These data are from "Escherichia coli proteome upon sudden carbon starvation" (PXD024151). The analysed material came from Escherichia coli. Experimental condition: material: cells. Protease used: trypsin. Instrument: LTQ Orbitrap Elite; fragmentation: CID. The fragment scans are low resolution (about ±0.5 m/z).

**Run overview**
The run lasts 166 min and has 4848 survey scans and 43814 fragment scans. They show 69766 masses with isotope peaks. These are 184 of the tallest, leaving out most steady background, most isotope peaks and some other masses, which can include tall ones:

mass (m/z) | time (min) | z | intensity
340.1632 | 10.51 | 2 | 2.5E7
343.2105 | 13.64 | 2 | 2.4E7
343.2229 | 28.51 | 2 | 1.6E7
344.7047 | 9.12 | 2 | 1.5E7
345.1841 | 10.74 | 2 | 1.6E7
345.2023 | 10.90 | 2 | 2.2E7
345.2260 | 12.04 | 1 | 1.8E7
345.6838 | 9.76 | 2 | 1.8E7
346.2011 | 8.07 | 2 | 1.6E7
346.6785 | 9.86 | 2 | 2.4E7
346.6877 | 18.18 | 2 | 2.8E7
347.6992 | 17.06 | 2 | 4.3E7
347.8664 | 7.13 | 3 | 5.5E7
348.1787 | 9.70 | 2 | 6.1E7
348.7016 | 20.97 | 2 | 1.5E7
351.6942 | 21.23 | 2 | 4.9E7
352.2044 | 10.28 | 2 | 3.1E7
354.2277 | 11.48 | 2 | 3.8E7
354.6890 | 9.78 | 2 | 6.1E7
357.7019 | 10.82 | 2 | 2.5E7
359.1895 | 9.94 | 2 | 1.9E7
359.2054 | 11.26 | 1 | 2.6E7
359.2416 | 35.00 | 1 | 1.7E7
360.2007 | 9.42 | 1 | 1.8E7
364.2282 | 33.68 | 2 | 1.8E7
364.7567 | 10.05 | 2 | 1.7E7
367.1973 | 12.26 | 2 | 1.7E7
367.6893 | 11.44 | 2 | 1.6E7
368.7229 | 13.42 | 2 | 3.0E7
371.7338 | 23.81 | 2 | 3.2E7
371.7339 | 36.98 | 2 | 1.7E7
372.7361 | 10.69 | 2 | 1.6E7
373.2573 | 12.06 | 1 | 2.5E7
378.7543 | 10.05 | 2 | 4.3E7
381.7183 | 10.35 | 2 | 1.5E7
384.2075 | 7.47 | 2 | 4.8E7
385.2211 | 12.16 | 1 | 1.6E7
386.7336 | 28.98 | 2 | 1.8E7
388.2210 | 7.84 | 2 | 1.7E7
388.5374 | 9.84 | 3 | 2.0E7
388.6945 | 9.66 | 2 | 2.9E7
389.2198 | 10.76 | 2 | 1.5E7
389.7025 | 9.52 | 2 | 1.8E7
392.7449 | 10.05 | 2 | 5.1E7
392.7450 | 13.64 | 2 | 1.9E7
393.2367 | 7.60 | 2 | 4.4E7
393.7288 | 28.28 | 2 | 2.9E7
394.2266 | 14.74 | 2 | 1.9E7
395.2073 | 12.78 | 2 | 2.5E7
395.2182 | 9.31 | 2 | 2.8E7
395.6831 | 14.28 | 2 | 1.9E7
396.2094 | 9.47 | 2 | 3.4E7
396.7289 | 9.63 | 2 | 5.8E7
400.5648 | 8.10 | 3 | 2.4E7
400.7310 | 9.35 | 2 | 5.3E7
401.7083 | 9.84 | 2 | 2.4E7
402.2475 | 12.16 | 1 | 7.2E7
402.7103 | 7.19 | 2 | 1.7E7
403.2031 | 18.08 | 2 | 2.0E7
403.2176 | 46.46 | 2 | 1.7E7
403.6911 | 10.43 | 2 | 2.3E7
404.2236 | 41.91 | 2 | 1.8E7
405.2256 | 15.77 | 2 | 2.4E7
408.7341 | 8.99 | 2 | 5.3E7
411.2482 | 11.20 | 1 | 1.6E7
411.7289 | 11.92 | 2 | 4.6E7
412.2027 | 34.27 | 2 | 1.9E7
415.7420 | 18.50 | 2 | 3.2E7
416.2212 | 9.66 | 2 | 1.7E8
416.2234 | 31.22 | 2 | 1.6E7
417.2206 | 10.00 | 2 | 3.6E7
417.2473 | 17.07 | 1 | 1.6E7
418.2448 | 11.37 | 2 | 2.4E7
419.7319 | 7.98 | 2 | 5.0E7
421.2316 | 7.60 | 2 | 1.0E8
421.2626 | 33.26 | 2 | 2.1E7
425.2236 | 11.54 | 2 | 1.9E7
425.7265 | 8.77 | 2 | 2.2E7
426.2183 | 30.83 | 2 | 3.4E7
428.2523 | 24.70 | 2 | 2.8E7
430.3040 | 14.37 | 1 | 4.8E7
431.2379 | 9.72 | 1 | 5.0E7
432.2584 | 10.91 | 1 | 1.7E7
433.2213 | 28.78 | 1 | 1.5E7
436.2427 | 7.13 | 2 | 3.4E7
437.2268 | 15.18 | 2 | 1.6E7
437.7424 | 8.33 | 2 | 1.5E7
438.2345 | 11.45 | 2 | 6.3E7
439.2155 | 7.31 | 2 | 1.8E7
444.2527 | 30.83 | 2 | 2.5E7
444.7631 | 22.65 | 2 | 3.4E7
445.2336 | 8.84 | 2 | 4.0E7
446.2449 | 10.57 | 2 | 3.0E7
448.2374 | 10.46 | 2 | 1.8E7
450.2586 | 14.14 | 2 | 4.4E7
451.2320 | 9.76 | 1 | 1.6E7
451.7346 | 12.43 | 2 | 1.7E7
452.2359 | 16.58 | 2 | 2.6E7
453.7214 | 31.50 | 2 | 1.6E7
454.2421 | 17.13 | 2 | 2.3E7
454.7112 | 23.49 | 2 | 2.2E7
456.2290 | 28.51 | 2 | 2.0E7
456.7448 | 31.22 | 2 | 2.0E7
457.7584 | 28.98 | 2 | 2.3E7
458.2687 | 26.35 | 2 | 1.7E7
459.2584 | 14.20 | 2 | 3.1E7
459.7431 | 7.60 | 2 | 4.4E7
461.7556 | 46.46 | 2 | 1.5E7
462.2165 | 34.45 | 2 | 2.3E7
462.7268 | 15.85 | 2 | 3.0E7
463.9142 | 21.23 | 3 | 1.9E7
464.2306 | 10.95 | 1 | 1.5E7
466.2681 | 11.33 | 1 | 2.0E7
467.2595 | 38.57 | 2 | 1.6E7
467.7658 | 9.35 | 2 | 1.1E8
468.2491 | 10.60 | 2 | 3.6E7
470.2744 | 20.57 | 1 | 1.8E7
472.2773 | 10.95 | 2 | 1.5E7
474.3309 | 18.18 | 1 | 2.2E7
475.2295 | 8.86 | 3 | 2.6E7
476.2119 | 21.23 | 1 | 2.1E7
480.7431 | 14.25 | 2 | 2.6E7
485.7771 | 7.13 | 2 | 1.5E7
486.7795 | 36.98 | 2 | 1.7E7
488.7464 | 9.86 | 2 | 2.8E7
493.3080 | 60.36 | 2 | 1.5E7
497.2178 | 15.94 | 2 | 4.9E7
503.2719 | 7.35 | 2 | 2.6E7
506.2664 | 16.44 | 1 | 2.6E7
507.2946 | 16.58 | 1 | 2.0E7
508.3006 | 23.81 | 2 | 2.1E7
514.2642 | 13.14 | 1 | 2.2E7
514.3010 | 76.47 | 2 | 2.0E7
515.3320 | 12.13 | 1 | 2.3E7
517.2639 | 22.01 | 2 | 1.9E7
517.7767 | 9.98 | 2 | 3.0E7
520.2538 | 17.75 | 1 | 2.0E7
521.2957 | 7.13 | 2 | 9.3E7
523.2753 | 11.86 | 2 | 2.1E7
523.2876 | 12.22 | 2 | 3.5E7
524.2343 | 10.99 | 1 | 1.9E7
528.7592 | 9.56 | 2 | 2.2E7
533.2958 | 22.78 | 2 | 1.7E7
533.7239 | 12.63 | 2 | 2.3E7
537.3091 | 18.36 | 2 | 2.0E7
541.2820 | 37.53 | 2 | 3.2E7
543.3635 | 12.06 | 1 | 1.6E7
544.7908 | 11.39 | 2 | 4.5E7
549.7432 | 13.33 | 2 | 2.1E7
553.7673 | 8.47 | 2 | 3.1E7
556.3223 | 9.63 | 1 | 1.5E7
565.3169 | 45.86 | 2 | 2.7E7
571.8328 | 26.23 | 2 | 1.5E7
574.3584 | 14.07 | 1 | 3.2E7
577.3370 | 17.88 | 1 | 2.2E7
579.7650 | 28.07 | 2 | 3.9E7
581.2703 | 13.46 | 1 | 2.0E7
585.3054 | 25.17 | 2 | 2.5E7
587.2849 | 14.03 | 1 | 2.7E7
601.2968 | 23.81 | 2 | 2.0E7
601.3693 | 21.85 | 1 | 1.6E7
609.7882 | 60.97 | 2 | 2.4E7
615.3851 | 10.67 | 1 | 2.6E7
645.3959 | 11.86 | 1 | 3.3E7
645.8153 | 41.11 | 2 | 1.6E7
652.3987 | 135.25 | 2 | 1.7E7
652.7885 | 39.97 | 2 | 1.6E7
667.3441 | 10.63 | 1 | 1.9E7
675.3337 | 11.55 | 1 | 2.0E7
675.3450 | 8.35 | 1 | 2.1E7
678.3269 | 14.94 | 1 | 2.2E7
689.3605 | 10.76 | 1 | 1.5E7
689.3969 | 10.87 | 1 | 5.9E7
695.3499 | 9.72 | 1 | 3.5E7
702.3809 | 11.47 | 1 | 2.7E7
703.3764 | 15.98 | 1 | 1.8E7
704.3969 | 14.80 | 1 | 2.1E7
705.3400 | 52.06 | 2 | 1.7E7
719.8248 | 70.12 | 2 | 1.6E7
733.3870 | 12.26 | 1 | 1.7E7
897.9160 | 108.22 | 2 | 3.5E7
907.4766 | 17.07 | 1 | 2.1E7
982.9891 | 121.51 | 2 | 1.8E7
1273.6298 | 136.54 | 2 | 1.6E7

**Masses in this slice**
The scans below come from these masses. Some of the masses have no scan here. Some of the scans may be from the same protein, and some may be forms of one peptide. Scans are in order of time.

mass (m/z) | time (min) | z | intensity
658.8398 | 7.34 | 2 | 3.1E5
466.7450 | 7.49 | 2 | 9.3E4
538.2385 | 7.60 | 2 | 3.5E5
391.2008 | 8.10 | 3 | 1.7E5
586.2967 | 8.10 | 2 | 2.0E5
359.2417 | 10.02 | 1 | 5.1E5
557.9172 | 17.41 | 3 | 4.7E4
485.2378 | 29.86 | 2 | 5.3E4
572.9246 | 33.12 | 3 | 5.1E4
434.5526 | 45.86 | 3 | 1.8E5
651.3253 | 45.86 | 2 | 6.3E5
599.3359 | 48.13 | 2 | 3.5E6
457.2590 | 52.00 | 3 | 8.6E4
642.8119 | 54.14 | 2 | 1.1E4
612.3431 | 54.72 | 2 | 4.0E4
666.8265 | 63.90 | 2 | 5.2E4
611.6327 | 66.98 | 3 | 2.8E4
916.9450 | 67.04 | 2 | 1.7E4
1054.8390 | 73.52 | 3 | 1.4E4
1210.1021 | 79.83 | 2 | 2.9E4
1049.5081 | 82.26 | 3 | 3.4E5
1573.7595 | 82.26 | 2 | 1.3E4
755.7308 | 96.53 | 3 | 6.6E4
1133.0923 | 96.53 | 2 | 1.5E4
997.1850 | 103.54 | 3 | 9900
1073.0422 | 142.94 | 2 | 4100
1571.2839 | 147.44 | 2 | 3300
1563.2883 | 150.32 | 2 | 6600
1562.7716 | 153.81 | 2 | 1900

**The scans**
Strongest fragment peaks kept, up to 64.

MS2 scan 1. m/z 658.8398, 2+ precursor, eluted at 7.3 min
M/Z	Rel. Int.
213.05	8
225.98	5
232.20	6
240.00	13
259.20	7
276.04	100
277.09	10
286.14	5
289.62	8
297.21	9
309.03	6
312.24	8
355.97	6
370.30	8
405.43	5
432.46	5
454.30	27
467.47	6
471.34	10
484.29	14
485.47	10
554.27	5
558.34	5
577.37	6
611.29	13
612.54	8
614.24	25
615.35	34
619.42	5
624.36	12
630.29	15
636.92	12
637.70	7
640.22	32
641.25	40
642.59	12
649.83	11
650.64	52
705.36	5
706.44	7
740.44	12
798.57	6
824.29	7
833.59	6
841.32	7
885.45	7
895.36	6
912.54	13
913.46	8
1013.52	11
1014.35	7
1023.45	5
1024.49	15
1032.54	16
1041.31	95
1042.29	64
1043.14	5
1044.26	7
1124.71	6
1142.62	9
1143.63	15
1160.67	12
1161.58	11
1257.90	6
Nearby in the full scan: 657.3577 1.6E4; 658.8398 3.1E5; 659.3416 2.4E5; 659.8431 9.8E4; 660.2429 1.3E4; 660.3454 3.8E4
Putative peptide: RQAQQQTAETR
Chance of being right: 99%
From: Ribonuclease E (rne, P21513)
Interpreted peaks: 259.20 y2-NH3, 276.04 y2, 405.43 y3, 484.29 b4, 577.37 y5, 649.83 prec-H2O²⁺, 705.36 y6, 740.44 b6, 841.32 b7, 912.54 b8, 913.46 b8 iso1, 1013.52 a9, 1023.45 b9-H2O, 1024.49 b9-NH3, 1032.54 y9, 1124.71 b10-H2O, 1142.62 b10, 1143.63 y10-NH3, 1160.67 y10, 1161.58 y10 iso1

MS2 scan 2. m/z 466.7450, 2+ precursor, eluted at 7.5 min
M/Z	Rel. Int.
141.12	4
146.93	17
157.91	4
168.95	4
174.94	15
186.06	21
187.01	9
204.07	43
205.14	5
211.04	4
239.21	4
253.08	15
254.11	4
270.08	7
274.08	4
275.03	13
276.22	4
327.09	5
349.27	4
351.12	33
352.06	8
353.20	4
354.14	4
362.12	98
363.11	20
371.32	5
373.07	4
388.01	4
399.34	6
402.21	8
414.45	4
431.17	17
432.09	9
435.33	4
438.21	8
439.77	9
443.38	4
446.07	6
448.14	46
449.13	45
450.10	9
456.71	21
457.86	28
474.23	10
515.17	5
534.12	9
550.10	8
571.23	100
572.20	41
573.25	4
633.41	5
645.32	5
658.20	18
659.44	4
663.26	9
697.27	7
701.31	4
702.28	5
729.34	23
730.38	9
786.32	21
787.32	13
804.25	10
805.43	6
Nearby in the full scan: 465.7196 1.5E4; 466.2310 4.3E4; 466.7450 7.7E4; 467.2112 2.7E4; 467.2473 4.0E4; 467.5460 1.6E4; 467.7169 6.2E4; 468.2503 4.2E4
Putative peptide: LREGN[+0.9840]SAGK
Chance of being right: 99%
From: Dihydrolipoyllysine-residue succinyltransferase component of 2-oxoglutarate dehydrogenase complex (sucB, P0AFG7)
Interpreted peaks: 146.93 y1, 186.06 y2-H2O, 204.07 y2, 253.08 b2-NH3, 270.08 b2, 275.03 y3, 362.12 y4, 363.11 y4 iso1, 371.32 a3, 438.21 b4-H2O, 457.86 prec-H2O²⁺, 534.12 y6, 571.23 b5, 572.20 b5 iso1, 658.20 b6, 663.26 y7, 701.31 a7, 729.34 b7, 730.38 b7 iso1, 786.32 b8, 787.32 b8 iso1

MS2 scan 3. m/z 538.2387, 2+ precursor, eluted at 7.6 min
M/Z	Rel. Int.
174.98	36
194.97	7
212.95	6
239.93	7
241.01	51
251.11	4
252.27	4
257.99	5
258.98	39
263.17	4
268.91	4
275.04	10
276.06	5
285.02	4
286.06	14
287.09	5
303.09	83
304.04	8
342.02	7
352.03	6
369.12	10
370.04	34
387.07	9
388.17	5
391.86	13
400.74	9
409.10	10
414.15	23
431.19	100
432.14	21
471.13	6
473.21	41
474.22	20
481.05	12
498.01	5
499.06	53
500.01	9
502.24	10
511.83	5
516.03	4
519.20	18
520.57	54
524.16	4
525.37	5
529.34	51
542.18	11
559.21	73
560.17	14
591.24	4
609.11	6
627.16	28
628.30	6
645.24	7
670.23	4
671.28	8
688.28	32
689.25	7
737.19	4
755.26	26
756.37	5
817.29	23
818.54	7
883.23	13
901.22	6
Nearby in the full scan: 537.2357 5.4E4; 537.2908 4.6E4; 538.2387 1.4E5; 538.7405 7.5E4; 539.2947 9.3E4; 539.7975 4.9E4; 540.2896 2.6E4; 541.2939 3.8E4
Putative peptide: EEEEQQQR
Chance of being right: 99%
From: DNA-binding protein StpA (stpA, P0ACG2)
Interpreted peaks: 174.98 y1, 241.01 b2-H2O, 258.98 b2, 285.02 y2-H2O, 286.06 y2-NH3, 303.09 y2, 370.04 b3-H2O, 409.10 y6²⁺, 414.15 y3-NH3, 431.19 y3, 432.14 y3 iso1, 499.06 b4-H2O, 500.01 b4-H2O iso1, 529.34 prec-H2O²⁺, 542.18 y4-NH3, 559.21 y4, 560.17 y4 iso1, 627.16 b5-H2O, 628.30 b5-H2O iso1, 645.24 b5, 670.23 y5-H2O, 671.28 y5-NH3, 688.28 y5, 689.25 y5 iso1, 755.26 b6-H2O, 756.37 b6-H2O iso1, 817.29 y6, 883.23 b7-H2O, 901.22 b7

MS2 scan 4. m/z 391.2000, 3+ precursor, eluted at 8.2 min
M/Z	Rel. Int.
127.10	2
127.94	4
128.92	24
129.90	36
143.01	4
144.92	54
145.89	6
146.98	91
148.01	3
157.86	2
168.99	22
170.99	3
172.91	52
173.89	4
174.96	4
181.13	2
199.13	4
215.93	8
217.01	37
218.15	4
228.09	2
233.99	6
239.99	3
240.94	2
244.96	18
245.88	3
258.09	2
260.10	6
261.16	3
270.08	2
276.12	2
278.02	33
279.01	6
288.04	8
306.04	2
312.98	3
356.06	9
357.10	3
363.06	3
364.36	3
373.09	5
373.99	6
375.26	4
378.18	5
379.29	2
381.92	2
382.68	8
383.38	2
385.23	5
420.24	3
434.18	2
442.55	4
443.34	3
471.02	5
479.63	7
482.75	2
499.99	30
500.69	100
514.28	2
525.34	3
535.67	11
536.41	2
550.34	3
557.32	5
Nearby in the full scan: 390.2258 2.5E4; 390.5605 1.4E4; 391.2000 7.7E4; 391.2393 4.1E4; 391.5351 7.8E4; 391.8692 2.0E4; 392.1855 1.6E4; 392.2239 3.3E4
Putative peptide: TADEQQAPRR
Chance of being right: 95%
From: Ribonuclease E (rne, P21513)
Interpreted peaks: 172.91 b2, 288.04 b3, 500.69 y8²⁺, 535.67 y9²⁺

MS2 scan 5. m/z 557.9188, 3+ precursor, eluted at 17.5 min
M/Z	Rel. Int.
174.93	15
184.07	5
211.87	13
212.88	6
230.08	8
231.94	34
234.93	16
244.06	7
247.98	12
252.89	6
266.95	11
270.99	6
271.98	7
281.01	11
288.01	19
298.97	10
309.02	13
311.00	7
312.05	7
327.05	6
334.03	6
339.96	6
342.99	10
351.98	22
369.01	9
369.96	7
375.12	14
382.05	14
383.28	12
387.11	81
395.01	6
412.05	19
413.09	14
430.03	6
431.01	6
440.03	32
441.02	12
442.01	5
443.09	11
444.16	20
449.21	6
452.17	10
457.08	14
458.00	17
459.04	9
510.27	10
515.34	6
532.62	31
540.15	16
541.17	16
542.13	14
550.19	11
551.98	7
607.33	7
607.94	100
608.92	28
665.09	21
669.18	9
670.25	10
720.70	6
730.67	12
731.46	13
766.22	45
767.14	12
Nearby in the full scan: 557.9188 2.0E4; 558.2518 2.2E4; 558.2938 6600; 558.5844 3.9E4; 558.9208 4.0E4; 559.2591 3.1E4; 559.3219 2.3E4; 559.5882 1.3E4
Putative peptide: unidentified

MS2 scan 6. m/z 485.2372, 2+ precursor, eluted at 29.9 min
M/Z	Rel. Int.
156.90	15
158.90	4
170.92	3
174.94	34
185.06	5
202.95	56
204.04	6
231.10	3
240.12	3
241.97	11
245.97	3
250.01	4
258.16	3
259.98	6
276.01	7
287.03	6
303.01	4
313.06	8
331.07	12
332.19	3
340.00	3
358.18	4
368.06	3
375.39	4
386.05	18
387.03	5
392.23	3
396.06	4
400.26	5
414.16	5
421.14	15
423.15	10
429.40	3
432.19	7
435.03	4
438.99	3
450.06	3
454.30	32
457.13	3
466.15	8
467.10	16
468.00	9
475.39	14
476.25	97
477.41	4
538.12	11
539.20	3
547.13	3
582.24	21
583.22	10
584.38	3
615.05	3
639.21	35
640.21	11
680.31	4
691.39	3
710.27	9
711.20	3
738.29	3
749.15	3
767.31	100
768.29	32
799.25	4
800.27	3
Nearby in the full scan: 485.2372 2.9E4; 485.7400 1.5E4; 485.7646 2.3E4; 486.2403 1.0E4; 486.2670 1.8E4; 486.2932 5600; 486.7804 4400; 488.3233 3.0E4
Putative peptide: TTGATDFTR
Chance of being right: 99%
From: Soluble lytic murein transglycosylase (slt, P0AGC4)
Interpreted peaks: 174.94 y1 or a2, 185.06 b2-H2O, 202.95 b2, 241.97 b3-H2O, 258.16 y2-H2O, 259.98 b3, 276.01 y2, 313.06 b4-H2O, 331.07 b4, 414.16 b5-H2O, 423.15 y3, 432.19 b5, 476.25 prec-H2O²⁺, 538.12 y4, 539.20 y4 iso1, 547.13 b6, 639.21 y5, 640.21 y5 iso1, 710.27 y6, 711.20 y6 iso1, 767.31 y7, 768.29 y7 iso1

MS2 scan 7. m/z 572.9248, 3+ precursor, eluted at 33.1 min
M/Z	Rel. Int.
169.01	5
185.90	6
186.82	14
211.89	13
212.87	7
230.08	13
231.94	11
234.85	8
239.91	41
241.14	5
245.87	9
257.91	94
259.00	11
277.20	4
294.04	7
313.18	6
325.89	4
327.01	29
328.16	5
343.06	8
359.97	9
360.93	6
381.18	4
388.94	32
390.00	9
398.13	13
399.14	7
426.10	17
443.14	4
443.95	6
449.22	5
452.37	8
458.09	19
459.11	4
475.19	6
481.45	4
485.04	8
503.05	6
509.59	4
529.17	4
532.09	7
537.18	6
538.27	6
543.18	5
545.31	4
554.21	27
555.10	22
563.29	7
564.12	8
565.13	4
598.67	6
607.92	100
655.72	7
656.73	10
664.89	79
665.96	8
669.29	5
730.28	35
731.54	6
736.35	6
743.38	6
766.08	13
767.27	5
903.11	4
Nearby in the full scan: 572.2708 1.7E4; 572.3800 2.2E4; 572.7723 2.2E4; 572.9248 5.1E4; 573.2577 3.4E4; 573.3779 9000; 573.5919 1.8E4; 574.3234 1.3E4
Putative peptide: [+27.9949]-GTAMNPVDHPHGGGEGR
Chance of being right: 90%
From: Large ribosomal subunit protein uL2 (rplB, P60424)
Interpreted peaks: 186.82 b2, 231.94 y2, 239.91 b3-H2O, 257.91 b3, 343.06 y3-H2O, 388.94 b4, 390.00 b4 iso1, 458.09 y5-NH3, 459.11 y5-NH3 iso1, 485.04 b5-H2O, 503.05 b5, 509.59 y10²⁺, 532.09 y6, 607.92 y12²⁺, 664.89 y13²⁺, 730.28 y14²⁺, 766.08 y8, 767.27 y8 iso1

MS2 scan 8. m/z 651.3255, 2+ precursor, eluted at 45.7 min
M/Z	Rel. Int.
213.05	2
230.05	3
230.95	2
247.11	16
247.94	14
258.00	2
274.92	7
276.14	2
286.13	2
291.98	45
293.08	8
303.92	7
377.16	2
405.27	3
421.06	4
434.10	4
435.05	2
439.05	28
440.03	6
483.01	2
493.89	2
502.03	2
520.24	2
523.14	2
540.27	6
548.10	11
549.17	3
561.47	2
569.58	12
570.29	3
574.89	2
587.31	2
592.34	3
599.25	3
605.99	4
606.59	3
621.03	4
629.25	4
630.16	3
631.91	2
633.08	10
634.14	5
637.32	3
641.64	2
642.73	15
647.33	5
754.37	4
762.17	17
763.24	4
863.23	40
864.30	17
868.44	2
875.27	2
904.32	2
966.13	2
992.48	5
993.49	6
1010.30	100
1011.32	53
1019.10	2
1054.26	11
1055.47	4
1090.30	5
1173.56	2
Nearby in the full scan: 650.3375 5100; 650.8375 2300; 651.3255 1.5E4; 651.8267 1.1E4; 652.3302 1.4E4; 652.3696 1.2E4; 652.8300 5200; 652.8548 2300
Putative peptide: YKFTDVNGETK
Chance of being right: 99%
From: DNA-binding protein StpA (stpA, P0ACG2)
Interpreted peaks: 230.05 y2-H2O, 291.98 b2, 377.16 y3, 421.06 b3-H2O, 434.10 y4, 439.05 b3, 440.03 b3 iso1, 523.14 b4-NH3, 548.10 y5, 549.17 y5 iso1, 569.58 y10²⁺, 629.25 y6-H2O, 762.17 y7, 763.24 y7 iso1, 863.23 y8, 864.30 y8 iso1, 1010.30 y9, 1011.32 y9 iso1, 1054.26 b9

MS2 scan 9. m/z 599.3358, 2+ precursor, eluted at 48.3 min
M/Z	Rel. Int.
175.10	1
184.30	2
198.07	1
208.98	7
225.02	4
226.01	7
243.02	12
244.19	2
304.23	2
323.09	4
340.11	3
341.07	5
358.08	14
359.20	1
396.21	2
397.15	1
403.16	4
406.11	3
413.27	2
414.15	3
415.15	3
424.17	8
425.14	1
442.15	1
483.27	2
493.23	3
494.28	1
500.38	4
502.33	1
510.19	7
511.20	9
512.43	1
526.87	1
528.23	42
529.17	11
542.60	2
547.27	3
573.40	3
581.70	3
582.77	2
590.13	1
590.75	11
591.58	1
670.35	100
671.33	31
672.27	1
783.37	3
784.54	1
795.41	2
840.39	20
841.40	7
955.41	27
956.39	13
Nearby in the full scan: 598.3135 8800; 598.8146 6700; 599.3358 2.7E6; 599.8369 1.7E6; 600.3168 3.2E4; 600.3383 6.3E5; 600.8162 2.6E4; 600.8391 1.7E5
Putative peptide: NKDGIPAVVER
Chance of being right: 99%
From: Large ribosomal subunit protein uL2 (rplB, P60424)
Interpreted peaks: 225.02 b2-H2O, 226.01 b2-NH3, 243.02 b2, 340.11 b3-H2O, 341.07 b3-NH3, 358.08 b3, 359.20 b3 iso1, 403.16 y3, 415.15 b4, 510.19 b5-H2O, 511.20 b5-NH3, 528.23 b5, 529.17 b5 iso1, 573.40 y5, 670.35 y6, 671.33 y6 iso1, 783.37 y7, 784.54 y7 iso1, 795.41 b8, 840.39 y8, 841.40 y8 iso1, 955.41 y9, 956.39 y9 iso1

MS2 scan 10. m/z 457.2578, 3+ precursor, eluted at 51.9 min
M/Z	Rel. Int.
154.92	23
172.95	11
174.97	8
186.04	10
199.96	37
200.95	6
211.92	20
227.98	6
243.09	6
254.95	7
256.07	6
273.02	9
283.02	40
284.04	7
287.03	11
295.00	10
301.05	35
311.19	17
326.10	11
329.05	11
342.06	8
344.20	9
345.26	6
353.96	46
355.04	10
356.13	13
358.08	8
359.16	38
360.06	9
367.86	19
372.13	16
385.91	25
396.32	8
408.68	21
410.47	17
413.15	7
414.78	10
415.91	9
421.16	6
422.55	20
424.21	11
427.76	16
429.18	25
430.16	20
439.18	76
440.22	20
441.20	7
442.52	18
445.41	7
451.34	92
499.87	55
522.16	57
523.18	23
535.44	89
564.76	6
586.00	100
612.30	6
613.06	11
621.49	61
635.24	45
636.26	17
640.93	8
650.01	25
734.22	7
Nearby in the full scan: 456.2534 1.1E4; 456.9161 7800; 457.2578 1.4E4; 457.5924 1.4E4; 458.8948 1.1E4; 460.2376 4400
Putative peptide: AGATADLGVSVRPR
Chance of being right: 99%
From: tRNA N6-adenosine threonylcarbamoyltransferase (tsaD, P05852)
Interpreted peaks: 174.97 y1, 199.96 b3, 301.05 b4 or b7²⁺, 372.13 b5, 385.91 y7²⁺, 414.78 y12³⁺, 422.55 b10²⁺, 442.52 y8²⁺, 451.34 prec-H2O³⁺, 499.87 y9²⁺, 535.44 y10²⁺, 586.00 y11²⁺, 612.30 y12-H2O²⁺, 621.49 y12²⁺, 640.93 y13-H2O²⁺, 650.01 y13²⁺

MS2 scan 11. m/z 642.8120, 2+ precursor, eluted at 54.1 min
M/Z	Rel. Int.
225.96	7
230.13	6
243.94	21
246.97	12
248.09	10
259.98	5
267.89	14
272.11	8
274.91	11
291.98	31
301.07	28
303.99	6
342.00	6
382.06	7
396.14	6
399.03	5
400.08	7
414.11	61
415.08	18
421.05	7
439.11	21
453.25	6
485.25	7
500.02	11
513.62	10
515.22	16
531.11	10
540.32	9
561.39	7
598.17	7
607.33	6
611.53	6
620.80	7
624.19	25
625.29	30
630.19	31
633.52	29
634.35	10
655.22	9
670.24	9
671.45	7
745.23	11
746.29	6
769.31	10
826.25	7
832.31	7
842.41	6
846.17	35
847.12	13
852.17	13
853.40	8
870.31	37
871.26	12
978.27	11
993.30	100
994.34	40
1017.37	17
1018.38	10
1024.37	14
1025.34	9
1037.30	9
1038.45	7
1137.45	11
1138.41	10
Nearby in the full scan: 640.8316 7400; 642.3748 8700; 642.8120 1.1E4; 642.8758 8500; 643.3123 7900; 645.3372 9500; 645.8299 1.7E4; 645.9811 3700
Against scan 8, this peptide measures about 17.03 Da lighter. The peaks in common include scan 8's b2 and b3. Shifted by that mass: that scan's b9 to 1037.30, y5 to 531.11, y7 to 745.23, y8 to 846.17, y9 to 993.30.
Putative peptide: YKFTDVN[-17.0265]GETK
Chance of being right: 65%
From: DNA-binding protein StpA (stpA, P0ACG2), if the peptide is right
Interpreted peaks: 230.13 y2-H2O, 248.09 y2, 291.98 b2, 421.05 b3-H2O, 439.11 b3, 531.11 y5, 630.19 y6, 633.52 prec-H2O²⁺, 655.22 b5, 745.23 y7, 746.29 y7 iso1, 846.17 y8, 847.12 y8 iso1, 993.30 y9, 994.34 y9 iso1, 1037.30 b9, 1038.45 b9 iso1, 1138.41 b10

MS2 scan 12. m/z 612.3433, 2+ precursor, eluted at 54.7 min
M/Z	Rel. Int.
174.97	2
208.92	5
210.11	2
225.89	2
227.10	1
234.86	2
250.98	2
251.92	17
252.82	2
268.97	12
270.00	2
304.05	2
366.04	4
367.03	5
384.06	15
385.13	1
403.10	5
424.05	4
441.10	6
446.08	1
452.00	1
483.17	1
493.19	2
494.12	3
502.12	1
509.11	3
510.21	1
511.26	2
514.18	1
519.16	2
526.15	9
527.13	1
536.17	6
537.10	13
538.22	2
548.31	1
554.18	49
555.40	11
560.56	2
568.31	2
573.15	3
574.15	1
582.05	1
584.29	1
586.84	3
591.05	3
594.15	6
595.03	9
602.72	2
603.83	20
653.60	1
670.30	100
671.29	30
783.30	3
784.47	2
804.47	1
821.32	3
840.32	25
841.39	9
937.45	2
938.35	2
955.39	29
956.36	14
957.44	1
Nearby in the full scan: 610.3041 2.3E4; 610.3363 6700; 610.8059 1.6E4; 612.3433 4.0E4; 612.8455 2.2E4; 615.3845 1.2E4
Relative to scan 9, the neutral mass is about 26.02 Da heavier. Recurring here: scan 9's y3, y5, y6, y7, y8 and y9. Shifted by that mass: that scan's b2 to 268.97, b3 to 384.06, b4 to 441.10, b5 to 554.18, b8 to 821.32.
Putative peptide: [+26.0157]-NKDGIPAVVER
Chance of being right: 60%
From: Large ribosomal subunit protein uL2 (rplB, P60424), if the peptide is right
Interpreted peaks: 250.98 b2-H2O, 251.92 b2-NH3, 268.97 b2, 366.04 b3-H2O, 367.03 b3-NH3, 384.06 b3, 403.10 y3, 424.05 b4-NH3, 441.10 b4, 526.15 a5, 536.17 b5-H2O, 537.10 b5-NH3, 538.22 b5-NH3 iso1, 554.18 b5, 573.15 y5, 574.15 y5 iso1, 670.30 y6, 671.29 y6 iso1, 783.30 y7, 821.32 b8, 840.32 y8, 841.39 y8 iso1, 955.39 y9, 956.36 y9 iso1

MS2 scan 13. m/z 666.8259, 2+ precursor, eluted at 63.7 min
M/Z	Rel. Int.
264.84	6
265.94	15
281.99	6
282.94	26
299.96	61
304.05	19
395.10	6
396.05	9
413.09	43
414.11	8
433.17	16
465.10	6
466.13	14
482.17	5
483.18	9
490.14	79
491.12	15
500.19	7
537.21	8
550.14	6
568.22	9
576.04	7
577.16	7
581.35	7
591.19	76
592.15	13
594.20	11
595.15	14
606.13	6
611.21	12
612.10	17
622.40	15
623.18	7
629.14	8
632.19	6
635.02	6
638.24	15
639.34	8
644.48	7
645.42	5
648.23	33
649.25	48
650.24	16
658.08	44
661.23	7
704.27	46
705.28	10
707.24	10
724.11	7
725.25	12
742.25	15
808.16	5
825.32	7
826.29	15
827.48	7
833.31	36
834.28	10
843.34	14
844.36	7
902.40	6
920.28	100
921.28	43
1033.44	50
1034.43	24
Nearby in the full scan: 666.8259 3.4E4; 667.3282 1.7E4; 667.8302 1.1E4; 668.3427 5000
Putative peptide: NGQLSELTGEER
Chance of being right: 99%
From: ABC transporter ATP-binding/permease protein YojI (yojI, P33941)
Interpreted peaks: 281.99 b3-H2O, 282.94 b3-NH3, 299.96 b3, 304.05 y2, 395.10 b4-H2O, 396.05 b4-NH3, 413.09 b4, 414.11 b4 iso1, 433.17 y3, 482.17 b5-H2O, 483.18 b5-NH3, 490.14 y4, 491.12 y4 iso1, 500.19 b5, 581.35 y10²⁺, 591.19 y5, 592.15 y5 iso1, 611.21 b6-H2O, 612.10 b6-NH3, 629.14 b6, 658.08 prec-H2O²⁺, 704.27 y6, 705.28 y6 iso1, 725.25 b7-NH3, 742.25 b7, 825.32 b8-H2O, 826.29 b8-NH3, 827.48 b8-NH3 iso1, 833.31 y7, 834.28 y7 iso1, 843.34 b8, 844.36 b8 iso1, 902.40 y8-H2O, 920.28 y8, 921.28 y8 iso1, 1033.44 y9, 1034.43 y9 iso1

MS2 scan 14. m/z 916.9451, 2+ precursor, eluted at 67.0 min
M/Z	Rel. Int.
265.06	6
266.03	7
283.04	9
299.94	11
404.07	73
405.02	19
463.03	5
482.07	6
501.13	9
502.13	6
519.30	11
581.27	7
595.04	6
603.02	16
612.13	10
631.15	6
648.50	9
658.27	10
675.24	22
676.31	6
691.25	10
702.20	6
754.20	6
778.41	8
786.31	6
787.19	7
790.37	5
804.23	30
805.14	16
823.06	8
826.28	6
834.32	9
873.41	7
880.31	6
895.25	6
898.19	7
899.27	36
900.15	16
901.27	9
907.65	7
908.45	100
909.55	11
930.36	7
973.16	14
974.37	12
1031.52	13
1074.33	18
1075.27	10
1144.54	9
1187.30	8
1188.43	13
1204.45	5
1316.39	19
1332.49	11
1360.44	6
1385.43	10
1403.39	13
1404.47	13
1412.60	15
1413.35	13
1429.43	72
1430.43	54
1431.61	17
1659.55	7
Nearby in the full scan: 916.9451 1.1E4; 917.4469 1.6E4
Relative to scan 13, the neutral mass is about 500.24 Da heavier. Shared peaks include scan 13's b3. Shifted by that mass: scan 13's y2 to 804.23 (y7 here), y6 to 1204.45 (y11 here).
Putative peptide: NGQLSELTGEERDAASR
Chance of being right: 99%
From: ABC transporter ATP-binding/permease protein YojI (yojI, P33941)
Interpreted peaks: 283.04 b3-NH3, 299.94 b3, 404.07 y4, 405.02 y4 iso1, 482.07 b5-H2O, 501.13 y5-H2O, 612.13 b6-NH3, 675.24 y6, 676.31 y6 iso1, 787.19 y7-NH3, 804.23 y7, 805.14 y7 iso1, 826.28 b8-NH3, 1074.33 y10-NH3, 1075.27 y10-NH3 iso1, 1204.45 y11, 1316.39 y12-NH3, 1403.39 y13-NH3, 1404.47 y13-NH3 iso1, 1429.43 b13, 1430.43 b13 iso1

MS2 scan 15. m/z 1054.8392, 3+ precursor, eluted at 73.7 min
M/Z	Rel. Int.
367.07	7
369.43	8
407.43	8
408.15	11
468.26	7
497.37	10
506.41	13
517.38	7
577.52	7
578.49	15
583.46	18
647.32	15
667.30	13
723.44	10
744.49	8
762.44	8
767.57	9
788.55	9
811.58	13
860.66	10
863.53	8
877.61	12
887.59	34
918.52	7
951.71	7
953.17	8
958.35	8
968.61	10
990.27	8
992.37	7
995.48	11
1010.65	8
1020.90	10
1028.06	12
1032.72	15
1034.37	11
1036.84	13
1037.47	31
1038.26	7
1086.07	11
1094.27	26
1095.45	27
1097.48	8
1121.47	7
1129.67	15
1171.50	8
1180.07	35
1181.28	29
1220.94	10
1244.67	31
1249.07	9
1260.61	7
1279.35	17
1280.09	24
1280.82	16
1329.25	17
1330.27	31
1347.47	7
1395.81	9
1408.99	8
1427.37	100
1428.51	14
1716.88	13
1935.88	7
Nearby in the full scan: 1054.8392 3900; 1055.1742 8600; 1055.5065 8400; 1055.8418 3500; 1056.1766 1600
Putative peptide: VPLPVVAQTAPEQQEENNADNRDNGGM[+15.9949]PR
Chance of being right: 99%
From: Ribonuclease E (rne, P21513)
Interpreted peaks: 407.43 b4, 506.41 b5, 577.52 a6, 647.32 y6, 762.44 y7, 788.55 y14²⁺, 877.61 a9, 887.59 b9-H2O, 918.52 y8, 1032.72 y9, 1094.27 y19²⁺, 1129.67 y20²⁺, 1180.07 y21²⁺, 1279.35 y23²⁺, 1329.25 y24²⁺, 1427.37 y26²⁺, 1716.88 b16

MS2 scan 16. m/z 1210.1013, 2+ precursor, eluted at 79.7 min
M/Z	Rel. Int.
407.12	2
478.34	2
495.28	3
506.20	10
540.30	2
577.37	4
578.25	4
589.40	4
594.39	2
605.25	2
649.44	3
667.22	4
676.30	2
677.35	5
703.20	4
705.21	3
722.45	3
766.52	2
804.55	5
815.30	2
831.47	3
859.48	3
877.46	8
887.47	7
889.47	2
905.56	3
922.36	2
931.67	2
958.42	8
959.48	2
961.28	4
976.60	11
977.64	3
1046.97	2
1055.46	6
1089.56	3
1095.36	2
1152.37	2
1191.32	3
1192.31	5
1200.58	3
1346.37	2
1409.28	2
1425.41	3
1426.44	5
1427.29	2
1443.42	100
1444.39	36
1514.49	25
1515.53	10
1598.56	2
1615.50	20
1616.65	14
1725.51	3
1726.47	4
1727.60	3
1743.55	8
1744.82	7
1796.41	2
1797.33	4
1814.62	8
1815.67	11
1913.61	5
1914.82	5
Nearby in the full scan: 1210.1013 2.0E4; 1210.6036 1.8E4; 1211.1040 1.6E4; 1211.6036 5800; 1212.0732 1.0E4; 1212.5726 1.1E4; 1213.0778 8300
Putative peptide: VPLPVVAQTAPEQQEENNADNR
Chance of being right: 99%
From: Ribonuclease E (rne, P21513)
Interpreted peaks: 407.12 b4, 506.20 b5, 577.37 a6, 605.25 b6, 676.30 b7, 703.20 y6, 877.46 a9, 887.47 b9-H2O, 958.42 b10-H2O, 961.28 y8, 976.60 b10, 977.64 b10 iso1, 1346.37 y11, 1425.41 y12-H2O, 1426.44 y12-NH3, 1427.29 y12-NH3 iso1, 1443.42 y12, 1444.39 y12 iso1, 1514.49 y13, 1515.53 y13 iso1, 1598.56 y14-NH3, 1615.50 y14, 1616.65 y14 iso1, 1725.51 y15-H2O, 1743.55 y15, 1814.62 y16, 1815.67 y16 iso1, 1913.61 y17

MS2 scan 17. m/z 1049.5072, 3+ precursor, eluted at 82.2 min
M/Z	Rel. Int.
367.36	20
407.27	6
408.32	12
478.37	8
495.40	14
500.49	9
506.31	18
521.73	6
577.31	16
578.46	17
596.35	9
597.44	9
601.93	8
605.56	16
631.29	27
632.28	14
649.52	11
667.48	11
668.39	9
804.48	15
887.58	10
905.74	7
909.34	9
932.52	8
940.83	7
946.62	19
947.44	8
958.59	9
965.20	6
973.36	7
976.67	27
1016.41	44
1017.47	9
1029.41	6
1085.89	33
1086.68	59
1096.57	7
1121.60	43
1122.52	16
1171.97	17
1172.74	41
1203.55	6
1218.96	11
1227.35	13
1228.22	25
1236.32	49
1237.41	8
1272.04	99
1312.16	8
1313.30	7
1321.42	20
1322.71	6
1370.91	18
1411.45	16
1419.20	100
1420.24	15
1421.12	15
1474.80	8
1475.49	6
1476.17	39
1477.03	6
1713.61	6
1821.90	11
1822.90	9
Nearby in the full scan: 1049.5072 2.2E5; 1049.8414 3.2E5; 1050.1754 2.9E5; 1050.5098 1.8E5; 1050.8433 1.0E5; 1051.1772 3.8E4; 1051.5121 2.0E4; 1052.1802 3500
Compared with scan 15, this peptide measures about 16.00 Da lighter. Recurring here: scan 15's b4 and b5. Moved by the same mass, divided by the ion's charge: that scan's y6 to 631.29, y9 to 1016.41, y19²⁺ to 1085.89, y20²⁺ to 1121.60, y21²⁺ to 1171.97.
Putative peptide: VPLPVVAQTAPEQQEENNADNRDNGGMPR
Chance of being right: 99%
From: Ribonuclease E (rne, P21513)
Interpreted peaks: 407.27 b4, 478.37 a5, 506.31 b5, 601.93 y11²⁺ or b12²⁺, 631.29 y6, 632.28 y6 iso1, 804.48 b8, 887.58 b9-H2O, 909.34 y16²⁺, 946.62 y26³⁺, 958.59 b10-H2O, 976.67 b10, 1016.41 y9, 1017.47 y9 iso1, 1085.89 y19²⁺, 1121.60 y20²⁺, 1171.97 y21²⁺, 1236.32 y22²⁺, 1272.04 y23²⁺, 1312.16 y24-H2O²⁺, 1321.42 y24²⁺, 1370.91 y25²⁺, 1419.20 y26²⁺, 1476.17 y27²⁺

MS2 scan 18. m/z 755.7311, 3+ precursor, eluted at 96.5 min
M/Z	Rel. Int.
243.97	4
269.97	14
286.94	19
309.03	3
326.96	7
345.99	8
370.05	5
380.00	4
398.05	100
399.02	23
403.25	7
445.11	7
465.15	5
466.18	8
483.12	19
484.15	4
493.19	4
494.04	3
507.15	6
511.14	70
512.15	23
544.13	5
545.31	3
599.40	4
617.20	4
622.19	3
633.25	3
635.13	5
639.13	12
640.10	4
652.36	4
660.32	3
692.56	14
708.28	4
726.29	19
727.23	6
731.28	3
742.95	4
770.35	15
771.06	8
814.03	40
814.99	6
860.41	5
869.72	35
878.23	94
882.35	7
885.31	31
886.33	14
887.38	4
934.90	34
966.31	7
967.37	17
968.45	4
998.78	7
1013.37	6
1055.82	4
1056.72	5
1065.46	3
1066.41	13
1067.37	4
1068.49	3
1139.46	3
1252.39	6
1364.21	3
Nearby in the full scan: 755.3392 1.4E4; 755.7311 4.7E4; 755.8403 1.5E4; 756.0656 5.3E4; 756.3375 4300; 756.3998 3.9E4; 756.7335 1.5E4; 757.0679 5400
Putative peptide: [+26.0157]-AGDQIQSGVDAAIKPGNTLPMR
Chance of being right: 90%
From: Large ribosomal subunit protein uL2 (rplB, P60424)
Interpreted peaks: 269.97 b3, 309.03 y5²⁺, 370.05 a4, 380.00 b4-H2O, 398.05 b4, 399.02 b4 iso1, 403.25 y3, 483.12 a5, 493.19 b5-H2O, 507.15 y9²⁺, 511.14 b5, 512.15 b5 iso1, 617.20 y5, 622.19 b6-NH3, 639.13 b6, 640.10 b6 iso1, 692.56 y13²⁺, 708.28 b7-H2O, 726.29 b7, 727.23 b7 iso1, 731.28 y6, 770.35 y15²⁺, 814.03 y16²⁺, 878.23 y17²⁺, 882.35 b9, 885.31 y8, 886.33 y8 iso1, 934.90 y18²⁺, 1013.37 y9, 1139.46 b12, 1252.39 b13

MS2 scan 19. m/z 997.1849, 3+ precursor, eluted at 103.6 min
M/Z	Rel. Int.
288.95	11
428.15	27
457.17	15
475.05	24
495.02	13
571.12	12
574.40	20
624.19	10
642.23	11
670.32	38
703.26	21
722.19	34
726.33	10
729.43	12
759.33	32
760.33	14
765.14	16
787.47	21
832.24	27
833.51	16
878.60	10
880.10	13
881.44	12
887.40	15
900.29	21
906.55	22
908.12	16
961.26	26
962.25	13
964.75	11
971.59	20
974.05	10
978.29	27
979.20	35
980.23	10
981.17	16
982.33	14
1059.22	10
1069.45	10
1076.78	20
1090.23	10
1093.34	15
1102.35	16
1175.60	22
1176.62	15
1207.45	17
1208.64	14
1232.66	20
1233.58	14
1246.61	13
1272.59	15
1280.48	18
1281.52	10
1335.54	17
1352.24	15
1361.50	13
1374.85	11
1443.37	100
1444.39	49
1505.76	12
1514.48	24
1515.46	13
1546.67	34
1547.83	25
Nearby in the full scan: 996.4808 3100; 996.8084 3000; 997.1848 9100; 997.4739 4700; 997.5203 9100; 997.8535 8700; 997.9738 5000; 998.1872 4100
Relative to scan 16, this peptide measures about 570.34 Da heavier. Shared peaks include that scan's y6, y8, y12 and y13. Shifted by that mass: that scan's b6 to 1175.60 (b11 here), b7 to 1246.61 (b12 here), b10 to 1546.67 (b15 here).
Putative peptide: TELVKVPLPVVAQTAPEQQEENNADNR
Chance of being right: 99%
From: Ribonuclease E (rne, P21513)
Interpreted peaks: 288.95 y2, 457.17 y4-H2O, 475.05 y4, 571.12 b5 or y5-H2O, 670.32 b6, 703.26 y6, 722.19 y12²⁺, 729.43 b14-H2O²⁺, 832.24 y7, 887.40 b17²⁺, 908.12 y16²⁺, 961.26 y8, 962.25 y8 iso1, 1175.60 b11, 1176.62 b11 iso1, 1246.61 b12, 1374.85 b13, 1443.37 y12, 1444.39 y12 iso1, 1514.48 y13, 1515.46 y13 iso1, 1546.67 b15, 1547.83 b15 iso1

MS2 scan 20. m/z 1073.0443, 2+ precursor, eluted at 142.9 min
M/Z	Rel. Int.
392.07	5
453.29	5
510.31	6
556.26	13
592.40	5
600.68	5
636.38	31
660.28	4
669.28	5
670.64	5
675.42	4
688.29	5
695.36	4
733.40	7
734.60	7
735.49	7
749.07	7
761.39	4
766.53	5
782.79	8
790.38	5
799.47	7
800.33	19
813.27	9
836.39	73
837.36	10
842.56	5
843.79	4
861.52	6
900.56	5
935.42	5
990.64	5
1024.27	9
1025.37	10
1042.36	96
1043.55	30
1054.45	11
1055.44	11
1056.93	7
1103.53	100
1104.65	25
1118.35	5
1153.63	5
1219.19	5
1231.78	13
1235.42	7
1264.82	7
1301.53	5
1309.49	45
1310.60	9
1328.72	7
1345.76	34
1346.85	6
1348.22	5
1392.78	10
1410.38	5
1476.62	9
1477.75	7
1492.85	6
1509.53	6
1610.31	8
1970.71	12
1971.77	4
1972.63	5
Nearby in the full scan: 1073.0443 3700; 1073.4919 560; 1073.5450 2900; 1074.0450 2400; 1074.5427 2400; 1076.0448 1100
Putative peptide: [-17.0265]-QITDDLMNQPAVTVTNFVR
Chance of being right: 99%
From: Soluble lytic murein transglycosylase (slt, P0AGC4)
Interpreted peaks: 556.26 b5, 636.38 y5, 669.28 b6, 800.33 b7, 836.39 y7, 837.36 y7 iso1, 935.42 y8, 1024.27 b9-H2O, 1025.37 b9-NH3, 1042.36 b9, 1043.55 b9 iso1, 1103.53 y10, 1104.65 y10 iso1, 1231.78 y11, 1309.49 b12, 1310.60 b12 iso1, 1328.72 y12-NH3, 1345.76 y12, 1346.85 y12 iso1, 1392.78 b13-H2O, 1476.62 y13, 1477.75 y13 iso1, 1509.53 b14, 1970.71 b18, 1971.77 b18 iso1

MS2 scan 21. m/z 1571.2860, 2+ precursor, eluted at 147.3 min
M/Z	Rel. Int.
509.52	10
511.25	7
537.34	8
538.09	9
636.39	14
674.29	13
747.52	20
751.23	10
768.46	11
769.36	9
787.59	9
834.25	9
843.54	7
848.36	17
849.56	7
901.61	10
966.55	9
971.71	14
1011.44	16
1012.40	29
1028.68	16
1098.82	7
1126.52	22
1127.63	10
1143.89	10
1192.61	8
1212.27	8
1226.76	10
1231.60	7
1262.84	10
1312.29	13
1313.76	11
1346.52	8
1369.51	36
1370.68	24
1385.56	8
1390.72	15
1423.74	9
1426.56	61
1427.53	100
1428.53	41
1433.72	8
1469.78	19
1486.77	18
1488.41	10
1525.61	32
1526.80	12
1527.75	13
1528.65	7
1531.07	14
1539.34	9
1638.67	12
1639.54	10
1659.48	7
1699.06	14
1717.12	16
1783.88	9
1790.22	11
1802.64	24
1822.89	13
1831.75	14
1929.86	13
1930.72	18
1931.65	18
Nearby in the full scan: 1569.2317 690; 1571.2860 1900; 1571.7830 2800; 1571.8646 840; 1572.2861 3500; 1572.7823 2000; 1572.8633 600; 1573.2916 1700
Putative peptide: QGVGLVVDPM[+15.9949]SLQYLVGGSVDYTEGLEGSR
Chance of being right: 90%
From: Iron-sulfur cluster insertion protein ErpA (erpA, P0ACC5)
Interpreted peaks: 537.34 b6-NH3, 636.39 b7-NH3, 747.52 y7, 751.23 b8-NH3, 768.46 b8, 848.36 y8 or b9-NH3, 901.61 y17²⁺, 1011.44 y9, 1012.40 b10, 1126.52 y10, 1127.63 y10 iso1, 1369.51 y13, 1370.68 y13 iso1, 1426.56 y14, 1486.77 b14-NH3, 1525.61 y15, 1526.80 y15 iso1, 1638.67 y16, 1639.54 y16 iso1, 1783.88 y17-H2O, 1929.86 y18, 1930.72 y18 iso1

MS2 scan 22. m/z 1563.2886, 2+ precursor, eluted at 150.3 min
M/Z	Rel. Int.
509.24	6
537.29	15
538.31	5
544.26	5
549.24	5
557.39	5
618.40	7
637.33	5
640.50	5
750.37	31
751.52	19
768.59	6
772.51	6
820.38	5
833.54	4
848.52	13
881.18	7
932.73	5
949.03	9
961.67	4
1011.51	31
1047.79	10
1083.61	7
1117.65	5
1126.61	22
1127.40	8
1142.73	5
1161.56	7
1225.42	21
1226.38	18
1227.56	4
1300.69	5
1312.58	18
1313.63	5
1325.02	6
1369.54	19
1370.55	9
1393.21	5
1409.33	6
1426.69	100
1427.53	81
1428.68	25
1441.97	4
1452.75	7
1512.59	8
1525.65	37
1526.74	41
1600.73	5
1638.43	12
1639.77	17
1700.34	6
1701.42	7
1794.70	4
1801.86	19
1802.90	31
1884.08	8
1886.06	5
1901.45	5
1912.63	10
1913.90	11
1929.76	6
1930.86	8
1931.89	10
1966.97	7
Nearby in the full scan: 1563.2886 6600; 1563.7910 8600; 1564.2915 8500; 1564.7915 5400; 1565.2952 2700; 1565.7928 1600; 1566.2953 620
Relative to scan 21, this peptide measures about 15.99 Da lighter. Shared peaks include scan 21's b8, y9, y10, y13, y14, y15 and y18.
Putative peptide: QGVGLVVDPMSLQYLVGGSVDYTEGLEGSR
Chance of being right: 90%
From: Iron-sulfur cluster insertion protein ErpA (erpA, P0ACC5)
Interpreted peaks: 537.29 b6-NH3, 538.31 b6-NH3 iso1, 544.26 y5-NH3, 618.40 y6, 750.37 b8-H2O, 768.59 b8, 848.52 y8 or b9-NH3, 1011.51 y9, 1083.61 b11, 1126.61 y10, 1225.42 y11, 1226.38 y11 iso1, 1312.58 y12, 1313.63 y12 iso1, 1369.54 y13, 1370.55 y13 iso1, 1426.69 y14, 1427.53 y14 iso1, 1525.65 y15, 1526.74 y15 iso1, 1600.73 b15, 1801.86 y17, 1884.08 b19-NH3, 1929.76 y18, 1930.86 y18 iso1

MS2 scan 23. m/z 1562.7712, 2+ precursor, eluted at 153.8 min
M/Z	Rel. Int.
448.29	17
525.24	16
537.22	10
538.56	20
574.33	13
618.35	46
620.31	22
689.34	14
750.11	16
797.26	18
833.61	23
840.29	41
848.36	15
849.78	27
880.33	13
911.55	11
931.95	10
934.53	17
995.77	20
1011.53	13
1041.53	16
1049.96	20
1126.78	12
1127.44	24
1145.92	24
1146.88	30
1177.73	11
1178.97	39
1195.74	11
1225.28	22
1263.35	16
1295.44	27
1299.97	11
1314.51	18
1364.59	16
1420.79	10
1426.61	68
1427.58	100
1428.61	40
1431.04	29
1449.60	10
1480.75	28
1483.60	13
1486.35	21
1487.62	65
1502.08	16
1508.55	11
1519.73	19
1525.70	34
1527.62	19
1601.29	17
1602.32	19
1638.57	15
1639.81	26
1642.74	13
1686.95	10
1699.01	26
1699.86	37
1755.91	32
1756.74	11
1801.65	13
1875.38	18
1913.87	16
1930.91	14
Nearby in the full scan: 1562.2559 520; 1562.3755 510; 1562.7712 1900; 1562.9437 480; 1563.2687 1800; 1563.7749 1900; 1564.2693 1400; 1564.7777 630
Relative to scan 21, the neutral mass is about 17.03 Da lighter. Shared peaks include scan 21's y9, y14 and y15.
Putative peptide: [-17.0265]-QGVGLVVDPM[+15.9949]SLQYLVGGSVDYTEGLEGSR
Chance of being right: 90%
From: Iron-sulfur cluster insertion protein ErpA (erpA, P0ACC5)
Interpreted peaks: 448.29 y4, 537.22 b6, 618.35 y6, 848.36 y8 or b9, 1011.53 y9, 1195.74 b12, 1426.61 y14, 1525.70 y15, 1699.01 b16, 1755.91 b17, 1756.74 b17 iso1

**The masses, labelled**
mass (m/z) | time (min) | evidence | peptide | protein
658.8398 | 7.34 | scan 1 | RQAQQQTAETR | rne
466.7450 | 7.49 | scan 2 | LREGN[+0.9840]SAGK | sucB
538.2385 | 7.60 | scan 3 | EEEEQQQR | stpA
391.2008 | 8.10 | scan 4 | TADEQQAPRR | rne
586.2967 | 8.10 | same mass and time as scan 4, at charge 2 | TADEQQAPRR | rne
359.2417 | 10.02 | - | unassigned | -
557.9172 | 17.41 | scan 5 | unassigned | -
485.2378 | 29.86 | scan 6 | TTGATDFTR | slt
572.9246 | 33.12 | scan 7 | [+27.9949]-GTAMNPVDHPHGGGEGR | rplB
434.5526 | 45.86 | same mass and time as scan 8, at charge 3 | YKFTDVNGETK | stpA
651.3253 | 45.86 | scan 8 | YKFTDVNGETK | stpA
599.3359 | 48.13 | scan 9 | NKDGIPAVVER | rplB
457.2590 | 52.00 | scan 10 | AGATADLGVSVRPR | tsaD
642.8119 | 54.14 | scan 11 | YKFTDVN[-17.0265]GETK (uncertain) | stpA, if the peptide is right
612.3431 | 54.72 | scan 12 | [+26.0157]-NKDGIPAVVER (uncertain) | rplB, if the peptide is right
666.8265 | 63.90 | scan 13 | NGQLSELTGEER | yojI
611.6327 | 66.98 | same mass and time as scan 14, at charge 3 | NGQLSELTGEERDAASR | yojI
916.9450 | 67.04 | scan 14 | NGQLSELTGEERDAASR | yojI
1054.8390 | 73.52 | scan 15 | VPLPVVAQTAPEQQEENNADNRDNGGM[+15.9949]PR | rne
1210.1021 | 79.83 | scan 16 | VPLPVVAQTAPEQQEENNADNR | rne
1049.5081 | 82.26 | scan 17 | VPLPVVAQTAPEQQEENNADNRDNGGMPR | rne
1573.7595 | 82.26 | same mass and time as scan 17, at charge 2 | VPLPVVAQTAPEQQEENNADNRDNGGMPR | rne
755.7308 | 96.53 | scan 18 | [+26.0157]-AGDQIQSGVDAAIKPGNTLPMR | rplB
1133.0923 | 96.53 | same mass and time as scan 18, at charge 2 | [+26.0157]-AGDQIQSGVDAAIKPGNTLPMR | rplB
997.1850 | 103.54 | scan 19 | TELVKVPLPVVAQTAPEQQEENNADNR | rne
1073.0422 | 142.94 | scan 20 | [-17.0265]-QITDDLMNQPAVTVTNFVR | slt
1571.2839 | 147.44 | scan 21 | QGVGLVVDPM[+15.9949]SLQYLVGGSVDYTEGLEGSR | erpA
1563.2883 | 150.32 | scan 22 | QGVGLVVDPMSLQYLVGGSVDYTEGLEGSR | erpA
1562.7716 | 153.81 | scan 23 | [-17.0265]-QGVGLVVDPM[+15.9949]SLQYLVGGSVDYTEGLEGSR | erpA

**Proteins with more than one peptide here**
- Scans 1, 4, 15, 16, 17 and 19: 5 peptides of Ribonuclease E (rne, P21513). These scans cover residues 644-654, 668-677 and 763-796 of its 1061 residues.
- Scans 3 and 8: 2 peptides of DNA-binding protein StpA (stpA, P0ACG2). These scans cover residues 42-49 and 97-107 of its 134 residues. Scan 11 may belong here too.
- Scans 6 and 20: 2 peptides of Soluble lytic murein transglycosylase (slt, P0AGC4). These scans cover residues 72-90 and 234-242 of its 645 residues.
- Scans 7, 9 and 18: 3 peptides of Large ribosomal subunit protein uL2 (rplB, P60424). These scans cover residues 70-80, 112-133 and 222-238 of its 273 residues. Scan 12 may belong here too.
- Scans 13 and 14: 2 peptides of ABC transporter ATP-binding/permease protein YojI (yojI, P33941). These scans cover residues 524-540 of its 547 residues.